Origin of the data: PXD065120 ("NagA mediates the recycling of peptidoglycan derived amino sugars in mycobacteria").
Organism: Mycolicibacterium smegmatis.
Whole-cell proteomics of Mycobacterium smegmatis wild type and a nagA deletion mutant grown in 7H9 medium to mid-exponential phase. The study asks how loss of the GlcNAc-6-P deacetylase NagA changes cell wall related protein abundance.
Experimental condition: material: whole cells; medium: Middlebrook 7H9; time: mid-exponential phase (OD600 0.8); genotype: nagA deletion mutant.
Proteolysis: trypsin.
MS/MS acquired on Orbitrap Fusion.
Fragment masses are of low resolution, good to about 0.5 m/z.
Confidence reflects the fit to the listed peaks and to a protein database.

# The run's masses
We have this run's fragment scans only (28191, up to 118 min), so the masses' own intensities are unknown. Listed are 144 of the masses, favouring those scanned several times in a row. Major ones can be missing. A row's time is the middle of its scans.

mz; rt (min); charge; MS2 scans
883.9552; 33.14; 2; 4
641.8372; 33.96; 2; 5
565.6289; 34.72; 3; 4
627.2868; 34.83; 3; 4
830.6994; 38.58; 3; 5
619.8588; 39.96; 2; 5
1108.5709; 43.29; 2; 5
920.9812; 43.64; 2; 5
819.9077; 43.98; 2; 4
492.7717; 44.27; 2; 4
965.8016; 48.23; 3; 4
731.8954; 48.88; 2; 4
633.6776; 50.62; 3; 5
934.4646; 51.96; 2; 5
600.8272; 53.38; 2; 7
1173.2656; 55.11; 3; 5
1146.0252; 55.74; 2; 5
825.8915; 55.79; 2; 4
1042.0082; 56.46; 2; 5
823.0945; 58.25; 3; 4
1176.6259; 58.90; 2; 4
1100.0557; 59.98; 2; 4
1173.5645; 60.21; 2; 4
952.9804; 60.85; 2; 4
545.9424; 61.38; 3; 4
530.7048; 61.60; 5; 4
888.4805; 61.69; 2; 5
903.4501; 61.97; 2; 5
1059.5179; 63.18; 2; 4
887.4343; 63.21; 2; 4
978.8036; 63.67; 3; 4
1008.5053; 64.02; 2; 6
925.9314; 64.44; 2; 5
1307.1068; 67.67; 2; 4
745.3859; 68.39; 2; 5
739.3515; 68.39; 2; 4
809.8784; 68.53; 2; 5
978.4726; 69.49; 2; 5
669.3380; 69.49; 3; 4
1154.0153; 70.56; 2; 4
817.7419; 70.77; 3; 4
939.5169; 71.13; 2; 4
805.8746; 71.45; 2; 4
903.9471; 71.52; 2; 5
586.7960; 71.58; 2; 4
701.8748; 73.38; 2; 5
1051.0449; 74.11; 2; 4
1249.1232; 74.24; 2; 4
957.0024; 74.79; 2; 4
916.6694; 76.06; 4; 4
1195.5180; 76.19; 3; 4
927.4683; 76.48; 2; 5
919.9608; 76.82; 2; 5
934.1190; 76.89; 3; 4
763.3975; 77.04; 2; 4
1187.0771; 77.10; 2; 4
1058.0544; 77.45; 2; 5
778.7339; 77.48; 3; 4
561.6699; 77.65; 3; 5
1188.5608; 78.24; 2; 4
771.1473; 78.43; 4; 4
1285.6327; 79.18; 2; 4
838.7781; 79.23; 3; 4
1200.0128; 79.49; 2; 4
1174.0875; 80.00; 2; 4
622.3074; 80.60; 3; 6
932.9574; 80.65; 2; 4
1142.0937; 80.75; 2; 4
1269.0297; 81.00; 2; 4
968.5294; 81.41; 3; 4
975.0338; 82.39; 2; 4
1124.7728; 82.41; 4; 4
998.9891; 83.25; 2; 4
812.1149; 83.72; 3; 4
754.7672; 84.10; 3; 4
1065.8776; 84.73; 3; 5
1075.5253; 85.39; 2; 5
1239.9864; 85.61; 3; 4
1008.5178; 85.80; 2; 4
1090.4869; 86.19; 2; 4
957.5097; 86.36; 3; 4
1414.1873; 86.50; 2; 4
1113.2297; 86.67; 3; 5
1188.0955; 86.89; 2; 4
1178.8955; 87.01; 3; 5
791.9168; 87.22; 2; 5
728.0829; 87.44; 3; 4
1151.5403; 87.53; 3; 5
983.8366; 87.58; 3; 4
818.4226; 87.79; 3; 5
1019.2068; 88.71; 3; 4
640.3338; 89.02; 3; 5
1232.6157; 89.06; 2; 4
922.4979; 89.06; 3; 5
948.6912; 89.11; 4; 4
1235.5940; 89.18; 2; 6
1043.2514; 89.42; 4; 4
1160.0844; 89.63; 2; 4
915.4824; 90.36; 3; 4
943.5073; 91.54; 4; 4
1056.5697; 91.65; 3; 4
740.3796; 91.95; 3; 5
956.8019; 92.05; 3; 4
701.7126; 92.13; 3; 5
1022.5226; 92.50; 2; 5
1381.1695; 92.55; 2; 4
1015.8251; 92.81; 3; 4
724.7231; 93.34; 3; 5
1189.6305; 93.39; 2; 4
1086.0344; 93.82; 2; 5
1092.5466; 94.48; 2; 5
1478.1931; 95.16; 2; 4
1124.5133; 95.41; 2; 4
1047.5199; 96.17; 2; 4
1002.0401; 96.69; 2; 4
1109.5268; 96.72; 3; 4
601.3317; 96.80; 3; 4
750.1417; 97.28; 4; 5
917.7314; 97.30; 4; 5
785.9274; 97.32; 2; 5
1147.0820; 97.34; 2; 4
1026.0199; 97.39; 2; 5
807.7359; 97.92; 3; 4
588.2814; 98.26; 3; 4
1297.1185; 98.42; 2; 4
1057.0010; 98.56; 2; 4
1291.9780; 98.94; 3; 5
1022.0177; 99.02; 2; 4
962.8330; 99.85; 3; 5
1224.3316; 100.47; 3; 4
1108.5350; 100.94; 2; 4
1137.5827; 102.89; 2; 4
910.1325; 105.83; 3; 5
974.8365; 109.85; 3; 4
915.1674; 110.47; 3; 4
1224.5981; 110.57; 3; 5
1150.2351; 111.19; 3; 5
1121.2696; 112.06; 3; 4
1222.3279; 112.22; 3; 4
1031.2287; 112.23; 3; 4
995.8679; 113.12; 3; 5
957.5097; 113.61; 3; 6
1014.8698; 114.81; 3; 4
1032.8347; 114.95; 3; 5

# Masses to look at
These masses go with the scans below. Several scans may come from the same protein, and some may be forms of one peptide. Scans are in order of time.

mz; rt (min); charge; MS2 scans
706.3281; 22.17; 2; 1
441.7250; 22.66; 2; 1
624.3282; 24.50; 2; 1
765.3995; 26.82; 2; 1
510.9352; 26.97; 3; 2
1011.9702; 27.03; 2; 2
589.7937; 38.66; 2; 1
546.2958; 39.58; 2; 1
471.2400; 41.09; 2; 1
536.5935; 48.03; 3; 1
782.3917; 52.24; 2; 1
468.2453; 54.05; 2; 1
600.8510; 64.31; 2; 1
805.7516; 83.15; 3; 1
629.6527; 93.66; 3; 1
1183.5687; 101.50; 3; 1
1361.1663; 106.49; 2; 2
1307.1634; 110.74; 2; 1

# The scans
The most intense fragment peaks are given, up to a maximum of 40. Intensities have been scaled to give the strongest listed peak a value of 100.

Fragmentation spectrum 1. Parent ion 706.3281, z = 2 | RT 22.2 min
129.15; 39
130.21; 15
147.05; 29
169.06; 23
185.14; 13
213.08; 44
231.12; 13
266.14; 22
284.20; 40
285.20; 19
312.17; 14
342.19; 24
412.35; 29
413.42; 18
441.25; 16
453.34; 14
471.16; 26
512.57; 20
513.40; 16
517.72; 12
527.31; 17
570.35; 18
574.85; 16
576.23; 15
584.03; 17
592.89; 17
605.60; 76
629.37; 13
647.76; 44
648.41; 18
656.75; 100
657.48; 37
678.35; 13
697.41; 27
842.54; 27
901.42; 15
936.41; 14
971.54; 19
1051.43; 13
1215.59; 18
Assigned peaks: y1-H2O 129.15, y1 147.05, a2 169.06, y2-H2O 266.14, y2 or a3 284.20, b3 312.17, y3 412.35, b4 441.25, y4 527.31, b5 570.35, y10 2+ 656.75, parent-H2O 2+ 697.41, y6 842.54, y7 971.54, y9 1215.59
Interpretation: VPDEEWEDKHK (0.99)
Protein: DNA polymerase III subunit alpha (dnaE1, I7FDH2)

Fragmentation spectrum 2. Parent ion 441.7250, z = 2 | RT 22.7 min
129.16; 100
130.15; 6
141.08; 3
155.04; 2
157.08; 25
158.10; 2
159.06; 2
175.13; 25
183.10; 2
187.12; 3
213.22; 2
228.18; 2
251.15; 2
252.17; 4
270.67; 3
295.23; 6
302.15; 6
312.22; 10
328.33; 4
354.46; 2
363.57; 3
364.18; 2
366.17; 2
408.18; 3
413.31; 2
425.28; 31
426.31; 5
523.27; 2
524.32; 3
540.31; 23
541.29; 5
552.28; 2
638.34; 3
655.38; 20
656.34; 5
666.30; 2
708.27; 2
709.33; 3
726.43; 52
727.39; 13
Assigned peaks: a2 129.16, b2 157.08, y1 175.13, b3 228.18, y4 2+ 270.67, y2-NH3 295.23, y2 312.22, y5 2+ 328.33, y3-NH3 408.18, y3 425.28, y3 isotope 426.31, y4-NH3 523.27, y4 540.31, y4 isotope 541.29, y5-NH3 638.34, y5 655.38, y5 isotope 656.34, y6-NH3 709.33, y6 726.43, y6 isotope 727.39
Interpretation: GVADDLHR (0.99)
Protein: Enoyl-CoA hydratase/isomerase (MSMEG_4299, A0R088)

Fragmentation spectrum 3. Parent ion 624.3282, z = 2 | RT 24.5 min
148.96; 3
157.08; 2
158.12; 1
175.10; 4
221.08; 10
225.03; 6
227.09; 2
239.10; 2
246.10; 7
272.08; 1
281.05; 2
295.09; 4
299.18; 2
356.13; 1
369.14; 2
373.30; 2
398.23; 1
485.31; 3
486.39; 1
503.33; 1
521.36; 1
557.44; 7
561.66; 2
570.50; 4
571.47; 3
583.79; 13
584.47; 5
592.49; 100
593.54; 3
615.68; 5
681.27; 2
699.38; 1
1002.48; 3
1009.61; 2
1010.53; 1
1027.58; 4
Assigned peaks: y1 175.10, y4 503.33, y8-H2O 1002.48
Interpretation: RAQELM[Oxidation]LTNR (0.90)
Protein: Enoyl-CoA hydratase/isomerase (MSMEG_4299, A0R088)

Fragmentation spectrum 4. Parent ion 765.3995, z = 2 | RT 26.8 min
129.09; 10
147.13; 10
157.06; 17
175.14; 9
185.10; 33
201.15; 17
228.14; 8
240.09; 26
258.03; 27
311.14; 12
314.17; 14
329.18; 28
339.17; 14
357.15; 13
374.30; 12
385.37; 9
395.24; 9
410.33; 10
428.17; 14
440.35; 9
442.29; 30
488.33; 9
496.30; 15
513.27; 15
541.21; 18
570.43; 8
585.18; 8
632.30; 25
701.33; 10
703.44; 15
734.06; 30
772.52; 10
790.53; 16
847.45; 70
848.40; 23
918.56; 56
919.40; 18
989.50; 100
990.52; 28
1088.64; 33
Assigned peaks: y1-H2O 129.09, y1 147.13, a2 157.06, b2 185.10, y2-H2O 228.14, b3 314.17, y4-NH3 357.15, y4 374.30, b4 442.29, y5 488.33, a5 513.27, b5 541.21, y7 632.30, y8 703.44, y9 790.53, y10 847.45, y10 isotope 848.40, y11 918.56, y11 isotope 919.40, y12 989.50, y12 isotope 990.52, y13 1088.64
Interpretation: LAEQVAAGSAGSNGAVK (0.99)
Protein: Enoyl-CoA hydratase/isomerase (MSMEG_4299, A0R088)

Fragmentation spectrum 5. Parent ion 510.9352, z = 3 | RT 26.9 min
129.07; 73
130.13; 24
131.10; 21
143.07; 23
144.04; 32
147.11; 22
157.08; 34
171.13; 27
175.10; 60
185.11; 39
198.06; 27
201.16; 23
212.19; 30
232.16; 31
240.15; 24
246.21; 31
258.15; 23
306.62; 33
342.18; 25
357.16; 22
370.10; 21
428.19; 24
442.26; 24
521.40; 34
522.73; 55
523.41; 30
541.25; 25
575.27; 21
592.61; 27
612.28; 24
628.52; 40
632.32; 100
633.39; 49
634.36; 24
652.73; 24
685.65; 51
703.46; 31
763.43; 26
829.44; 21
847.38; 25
Assigned peaks: y1-H2O 129.07, y1 147.11, a2 157.08, b2 185.11, y2 246.21, b7 2+ 342.18, y4-NH3 357.16, b4 442.26, b5 541.25, y6 575.27, b6 612.28, y7 632.32, y7 isotope 633.39, y8 703.46, y10-H2O 829.44, y10 847.38
Interpretation: LAEQVAAGSAGSNGAVK with an M+1 precursor (0.99)
Protein: Enoyl-CoA hydratase/isomerase (MSMEG_4299, A0R088)

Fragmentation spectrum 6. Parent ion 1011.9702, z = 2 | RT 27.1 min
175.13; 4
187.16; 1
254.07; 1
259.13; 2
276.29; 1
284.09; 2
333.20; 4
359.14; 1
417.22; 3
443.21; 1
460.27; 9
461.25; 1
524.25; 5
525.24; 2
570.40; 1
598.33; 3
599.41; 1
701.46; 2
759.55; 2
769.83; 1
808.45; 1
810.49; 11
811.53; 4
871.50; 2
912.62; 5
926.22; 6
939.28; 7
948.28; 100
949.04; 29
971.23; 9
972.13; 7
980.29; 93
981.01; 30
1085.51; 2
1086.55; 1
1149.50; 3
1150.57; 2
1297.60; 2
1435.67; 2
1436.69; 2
Assigned peaks: y1 175.13, a2 187.16, y2-NH3 259.13, y4 524.25, y4 isotope 525.24, b5 598.33, b5 isotope 599.41, b7 810.49, b7 isotope 811.53, y8-H2O 939.28
Interpretation: ITLNRPDAANGM[Oxidation]NDTM[Oxidation]TR (0.90)
Protein: Enoyl-CoA hydratase/isomerase (MSMEG_4299, A0R088)

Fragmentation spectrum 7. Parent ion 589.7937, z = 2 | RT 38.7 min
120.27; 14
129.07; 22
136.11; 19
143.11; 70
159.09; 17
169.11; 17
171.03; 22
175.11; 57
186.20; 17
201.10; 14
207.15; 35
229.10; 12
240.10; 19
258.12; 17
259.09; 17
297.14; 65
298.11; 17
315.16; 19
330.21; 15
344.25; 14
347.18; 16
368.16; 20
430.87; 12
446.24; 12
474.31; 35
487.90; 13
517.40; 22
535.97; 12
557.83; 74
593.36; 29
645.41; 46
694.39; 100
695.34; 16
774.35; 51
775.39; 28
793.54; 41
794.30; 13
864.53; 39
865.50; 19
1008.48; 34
Assigned peaks: a2 143.11, b2 171.03, y1 175.11, b3-H2O 240.10, b3 258.12, y4 517.40, y5 645.41, y6 774.35, y6 isotope 775.39, y8 1008.48
Interpretation: GISFEQENVR (0.99)
Protein: PadR-like family transcriptional regulator (MSMEI_6427, I7FVB3)

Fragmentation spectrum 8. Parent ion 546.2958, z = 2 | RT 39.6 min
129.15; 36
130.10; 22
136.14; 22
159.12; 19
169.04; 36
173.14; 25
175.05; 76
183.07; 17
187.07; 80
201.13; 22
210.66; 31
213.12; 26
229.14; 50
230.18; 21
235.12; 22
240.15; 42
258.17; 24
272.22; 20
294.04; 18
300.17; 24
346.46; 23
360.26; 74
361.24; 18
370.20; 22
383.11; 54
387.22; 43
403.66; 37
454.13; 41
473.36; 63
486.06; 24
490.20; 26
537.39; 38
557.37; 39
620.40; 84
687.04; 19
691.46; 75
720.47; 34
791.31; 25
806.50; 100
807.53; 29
Assigned peaks: a2 159.12, b2-H2O 169.04, y1 175.05, b2 187.07, a3 258.17, y6 2+ 346.46, y3 360.26, y3 isotope 361.24, b4-H2O 383.11, y7 2+ 403.66, y4 473.36, parent-H2O 2+ 537.39, y5 620.40, y6 691.46, y7 806.50, y7 isotope 807.53
Interpretation: EGVDAFLGKR (0.99)
Protein: Enoyl-CoA hydratase/isomerase (MSMEG_4299, A0R088)

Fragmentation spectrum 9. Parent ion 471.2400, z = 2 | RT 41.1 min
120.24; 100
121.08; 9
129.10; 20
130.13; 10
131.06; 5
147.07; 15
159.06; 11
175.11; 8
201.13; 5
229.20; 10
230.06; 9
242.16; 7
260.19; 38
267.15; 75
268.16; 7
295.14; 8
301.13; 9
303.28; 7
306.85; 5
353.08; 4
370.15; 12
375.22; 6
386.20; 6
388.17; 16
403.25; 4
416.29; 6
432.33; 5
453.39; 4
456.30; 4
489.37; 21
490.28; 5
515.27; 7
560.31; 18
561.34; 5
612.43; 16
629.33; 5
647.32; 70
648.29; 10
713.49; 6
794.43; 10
Assigned peaks: y1-H2O 129.10, y1 147.07, y2-H2O 242.16, y2 260.19, a2 267.15, b2 295.14, y3 375.22, y4 432.33, y5 489.37, y5 isotope 490.28, y6 560.31, y6 isotope 561.34, y7-H2O 629.33, y7 647.32, y7 isotope 648.29, y8 794.43
Interpretation: FFSAGGDLK (0.99)
Protein: Enoyl-CoA hydratase/isomerase (MSMEG_4299, A0R088)

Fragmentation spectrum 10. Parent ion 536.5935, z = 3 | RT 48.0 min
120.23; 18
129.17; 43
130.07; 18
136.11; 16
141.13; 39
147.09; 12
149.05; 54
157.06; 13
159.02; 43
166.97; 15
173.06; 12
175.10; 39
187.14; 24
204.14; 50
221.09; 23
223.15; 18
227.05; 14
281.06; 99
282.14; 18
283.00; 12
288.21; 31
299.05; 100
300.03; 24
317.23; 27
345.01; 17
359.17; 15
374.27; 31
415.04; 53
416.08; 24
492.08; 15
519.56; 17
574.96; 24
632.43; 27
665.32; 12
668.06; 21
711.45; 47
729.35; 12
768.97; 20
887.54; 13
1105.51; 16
Assigned peaks: Imm-F 120.23, y1-H2O 129.17, y1 147.09, a2 159.02, b2 or y2-NH3 187.14, y2 204.14, y3 317.23, b4 345.01, y11 2+ 574.96, y12 2+ or y6-H2O 632.43, y13 2+ 668.06, y14 2+ 711.45, y15 2+ 768.97
Interpretation: ADSADGREGVDAFLGK (0.99)
Protein: Enoyl-CoA hydratase/isomerase (MSMEG_4299, A0R088)

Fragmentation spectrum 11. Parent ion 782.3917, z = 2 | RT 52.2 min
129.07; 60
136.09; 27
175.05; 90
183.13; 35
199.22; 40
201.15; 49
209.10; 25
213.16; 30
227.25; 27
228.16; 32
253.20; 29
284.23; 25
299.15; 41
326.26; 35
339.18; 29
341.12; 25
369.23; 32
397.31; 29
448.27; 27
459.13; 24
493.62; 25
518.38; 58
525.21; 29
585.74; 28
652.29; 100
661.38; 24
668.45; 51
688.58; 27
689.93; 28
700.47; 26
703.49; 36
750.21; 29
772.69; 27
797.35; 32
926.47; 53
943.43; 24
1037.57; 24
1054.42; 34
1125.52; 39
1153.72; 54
Assigned peaks: y1 175.05, a2 201.15, b3 326.26, y5 652.29, y12 2+ 668.45, y6-NH3 750.21, b8 797.35, y10 1125.52
Interpretation: DIPLSGITDPNHER (0.90)
Protein: DNA polymerase III subunit alpha (dnaE1, I7FDH2)

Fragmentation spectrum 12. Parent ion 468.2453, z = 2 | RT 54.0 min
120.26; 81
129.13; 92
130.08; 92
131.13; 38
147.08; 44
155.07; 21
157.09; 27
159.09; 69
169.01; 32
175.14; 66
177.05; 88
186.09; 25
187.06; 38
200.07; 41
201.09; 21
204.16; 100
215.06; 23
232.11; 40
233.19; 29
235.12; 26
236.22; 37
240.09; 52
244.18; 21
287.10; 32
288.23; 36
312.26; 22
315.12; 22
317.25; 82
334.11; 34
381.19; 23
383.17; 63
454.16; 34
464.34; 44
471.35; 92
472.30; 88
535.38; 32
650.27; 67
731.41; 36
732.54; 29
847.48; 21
Compared with scan 8, the neutral mass is about 156.10 Da lighter. Shared peaks include that scan's b2. Shifted by that mass: that scan's y3 to 204.16 (y2 here), y4 to 317.25 (y3 here), y5 to 464.34 (y4 here), y6 to 535.38 (y5 here), y7 to 650.27 (y6 here).
Assigned peaks: Imm-F 120.26, y1-H2O 129.13, y1 147.08, a2 159.09, y2-H2O 186.09, b2 187.06, y2 204.16, y3 317.25, b4-H2O 383.17, y4 464.34, y5 535.38, y6 650.27
Interpretation: EGVDAFLGK (0.99)
Protein: Enoyl-CoA hydratase/isomerase (MSMEG_4299, A0R088)

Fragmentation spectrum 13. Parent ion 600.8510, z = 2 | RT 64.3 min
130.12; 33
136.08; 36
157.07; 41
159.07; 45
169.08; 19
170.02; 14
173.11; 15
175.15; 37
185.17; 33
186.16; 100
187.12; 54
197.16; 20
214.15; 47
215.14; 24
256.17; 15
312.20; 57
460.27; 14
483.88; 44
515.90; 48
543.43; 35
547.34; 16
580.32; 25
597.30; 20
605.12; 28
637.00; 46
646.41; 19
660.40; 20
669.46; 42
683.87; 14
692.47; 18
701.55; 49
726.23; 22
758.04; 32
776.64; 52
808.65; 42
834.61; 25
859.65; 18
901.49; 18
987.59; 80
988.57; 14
Assigned peaks: a2 186.16, b2-NH3 197.16, b2 214.15, y4 460.27, y5 547.34, y6 646.41, y8 859.65, y10 987.59, y10 isotope 988.57
Interpretation: NVGANVVSSLIK (0.99)
Protein: DNA polymerase III subunit alpha (dnaE1, I7FDH2)

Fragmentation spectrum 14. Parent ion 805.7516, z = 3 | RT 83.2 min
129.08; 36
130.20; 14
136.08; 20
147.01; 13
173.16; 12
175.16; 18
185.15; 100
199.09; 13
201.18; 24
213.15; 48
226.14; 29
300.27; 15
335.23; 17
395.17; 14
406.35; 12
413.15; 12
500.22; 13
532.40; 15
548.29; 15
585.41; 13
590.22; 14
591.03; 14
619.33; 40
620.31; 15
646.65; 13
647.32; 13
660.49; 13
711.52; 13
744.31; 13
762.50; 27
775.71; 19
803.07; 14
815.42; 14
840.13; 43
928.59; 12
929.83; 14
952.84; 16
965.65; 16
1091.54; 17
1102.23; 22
Assigned peaks: y1-H2O 129.08, Imm-Y 136.08, y1 147.01, a2 185.15, b2 213.15, y3 335.23, b4-H2O 395.17, b4 413.15, y5 548.29, y14 2+ 803.07, y17 2+ 952.84, b20 2+ 1091.54, y20 2+ 1102.23
Interpretation: VIVTVGELHGEDIDNYLNVTSK (0.90)
Protein: alcohol dehydrogenase (MSMEG_5866, A0R4K5)

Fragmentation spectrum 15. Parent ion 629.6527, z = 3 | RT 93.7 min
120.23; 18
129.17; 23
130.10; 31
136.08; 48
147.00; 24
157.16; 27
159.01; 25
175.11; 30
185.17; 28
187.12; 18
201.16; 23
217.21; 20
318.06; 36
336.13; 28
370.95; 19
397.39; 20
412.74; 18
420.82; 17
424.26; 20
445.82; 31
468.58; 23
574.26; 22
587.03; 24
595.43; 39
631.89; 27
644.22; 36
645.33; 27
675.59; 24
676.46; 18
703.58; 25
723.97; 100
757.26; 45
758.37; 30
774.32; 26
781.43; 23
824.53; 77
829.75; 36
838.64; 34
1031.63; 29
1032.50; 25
Assigned peaks: y1-H2O 129.17, Imm-Y 136.08, y1 147.00, Imm-W 159.01, b5 424.26, b6 587.03, y5 595.43, b7 644.22, b8 757.26, y6 781.43, y8 1031.63
Interpretation: SHAAGYGLVSYWTAYLK (0.99)
Protein: DNA polymerase III subunit alpha (dnaE1, I7FDH2)

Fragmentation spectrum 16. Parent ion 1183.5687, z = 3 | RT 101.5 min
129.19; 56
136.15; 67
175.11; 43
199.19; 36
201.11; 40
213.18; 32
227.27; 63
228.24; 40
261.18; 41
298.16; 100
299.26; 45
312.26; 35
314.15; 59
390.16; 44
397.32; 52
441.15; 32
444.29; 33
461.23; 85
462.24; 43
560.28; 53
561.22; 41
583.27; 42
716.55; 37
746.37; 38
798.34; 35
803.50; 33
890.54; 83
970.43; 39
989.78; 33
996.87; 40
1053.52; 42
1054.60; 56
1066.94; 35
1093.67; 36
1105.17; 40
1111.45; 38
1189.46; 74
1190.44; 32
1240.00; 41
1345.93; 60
Assigned peaks: Imm-Y 136.15, b2 261.18, b3 390.16, b4 461.23, b5 560.28, y7 716.55, b7 746.37, y8 803.50, y9 890.54, y10 1053.52, y22 2+ 1189.46, y25 2+ 1345.93
Interpretation: YPEAVADLPDTPIDDELDGDLLQYSSGTTGRPK (0.90)
Protein: Fatty-acid-CoA ligase FadD4 (fadD4, I7G1G2)

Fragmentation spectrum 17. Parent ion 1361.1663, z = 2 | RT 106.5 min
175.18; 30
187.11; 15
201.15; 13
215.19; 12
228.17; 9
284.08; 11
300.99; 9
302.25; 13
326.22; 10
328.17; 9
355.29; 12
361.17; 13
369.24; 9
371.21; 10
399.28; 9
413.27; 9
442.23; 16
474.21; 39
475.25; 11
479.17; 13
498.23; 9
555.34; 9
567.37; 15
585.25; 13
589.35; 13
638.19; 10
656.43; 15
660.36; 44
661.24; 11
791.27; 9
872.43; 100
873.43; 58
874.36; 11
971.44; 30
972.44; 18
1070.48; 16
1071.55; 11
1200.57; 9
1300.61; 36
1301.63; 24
Assigned peaks: y1 175.18, a2 187.11, b2 215.19, b3-H2O 284.08, b3 302.25, b4-H2O 355.29, y3 361.17, b5 or y4 474.21, b6-H2O 585.25, y5 589.35, b7-H2O 656.43, y6 660.36, y6 isotope 661.24, y8 872.43, y8 isotope 873.43, y9 971.44, y9 isotope 972.44, y10 1070.48, y10 isotope 1071.55, y12 1300.61, y12 isotope 1301.63
Interpretation: TLSATEAYEWGLVTEVVPDADLADR (0.90)
Protein: Enoyl-CoA hydratase/isomerase (MSMEG_4299, A0R088)

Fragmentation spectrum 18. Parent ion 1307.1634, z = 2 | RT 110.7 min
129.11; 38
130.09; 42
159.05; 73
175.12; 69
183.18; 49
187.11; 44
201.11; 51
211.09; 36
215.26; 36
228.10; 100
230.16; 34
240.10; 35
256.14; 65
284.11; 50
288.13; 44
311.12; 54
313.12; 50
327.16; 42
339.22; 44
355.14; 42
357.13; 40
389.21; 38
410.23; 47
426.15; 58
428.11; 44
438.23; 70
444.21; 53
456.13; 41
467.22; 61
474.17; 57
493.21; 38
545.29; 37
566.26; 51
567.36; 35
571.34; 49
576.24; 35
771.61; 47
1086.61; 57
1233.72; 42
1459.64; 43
Assigned peaks: a2 129.11, Imm-W 159.05, y1 175.12, a3 228.10, b3 256.14, y2 288.13, b5-H2O 467.22, y3 474.17, y4 545.29, b6-H2O 566.26, y6 771.61, y9 1086.61, y10 1233.72, y12 1459.64
Interpretation: GVVQTVDPADATPEFGEELLAWLR (0.90)
Protein: Fatty-acid-CoA ligase FadD4 (fadD4, I7G1G2)

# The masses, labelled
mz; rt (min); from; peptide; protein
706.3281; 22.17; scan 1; VPDEEWEDKHK; dnaE1
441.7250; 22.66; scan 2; GVADDLHR; Enoyl-CoA hydratase/isomerase (A0R088)
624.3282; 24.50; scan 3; RAQELM[Oxidation]LTNR; Enoyl-CoA hydratase/isomerase (A0R088)
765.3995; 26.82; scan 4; LAEQVAAGSAGSNGAVK; Enoyl-CoA hydratase/isomerase (A0R088)
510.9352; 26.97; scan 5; LAEQVAAGSAGSNGAVK with an M+1 precursor; Enoyl-CoA hydratase/isomerase (A0R088)
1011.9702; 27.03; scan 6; ITLNRPDAANGM[Oxidation]NDTM[Oxidation]TR; Enoyl-CoA hydratase/isomerase (A0R088)
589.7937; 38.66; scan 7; GISFEQENVR; PadR-like family transcriptional regulator (I7FVB3)
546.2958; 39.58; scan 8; EGVDAFLGKR; Enoyl-CoA hydratase/isomerase (A0R088)
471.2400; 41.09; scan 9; FFSAGGDLK; Enoyl-CoA hydratase/isomerase (A0R088)
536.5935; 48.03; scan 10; ADSADGREGVDAFLGK; Enoyl-CoA hydratase/isomerase (A0R088)
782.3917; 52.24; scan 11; DIPLSGITDPNHER; dnaE1
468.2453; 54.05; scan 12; EGVDAFLGK; Enoyl-CoA hydratase/isomerase (A0R088)
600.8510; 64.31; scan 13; NVGANVVSSLIK; dnaE1
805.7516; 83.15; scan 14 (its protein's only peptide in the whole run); VIVTVGELHGEDIDNYLNVTSK; alcohol dehydrogenase (A0R4K5) (rests on one peptide)
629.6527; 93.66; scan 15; SHAAGYGLVSYWTAYLK; dnaE1
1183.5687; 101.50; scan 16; YPEAVADLPDTPIDDELDGDLLQYSSGTTGRPK; fadD4
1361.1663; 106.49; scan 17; TLSATEAYEWGLVTEVVPDADLADR; Enoyl-CoA hydratase/isomerase (A0R088)
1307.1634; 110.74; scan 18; GVVQTVDPADATPEFGEELLAWLR; fadD4

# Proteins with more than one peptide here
- Scans 1, 11, 13 and 15: 4 peptides of DNA polymerase III subunit alpha (dnaE1, I7FDH2). These scans cover residues 496-509, 789-805, 869-880 and 969-979 of its 1184 residues.
- Scans 2, 3, 4, 5, 6, 8, 9, 10, 12 and 17: 9 peptides of Enoyl-CoA hydratase/isomerase (MSMEG_4299, A0R088). These scans cover residues 20-37, 62-70, 84-91, 160-194, 198-214 and 240-256 of its 261 residues.
- Scans 16 and 18: 2 peptides of Fatty-acid-CoA ligase FadD4 (fadD4, I7G1G2). These scans cover residues 136-168 and 445-468 of its 504 residues.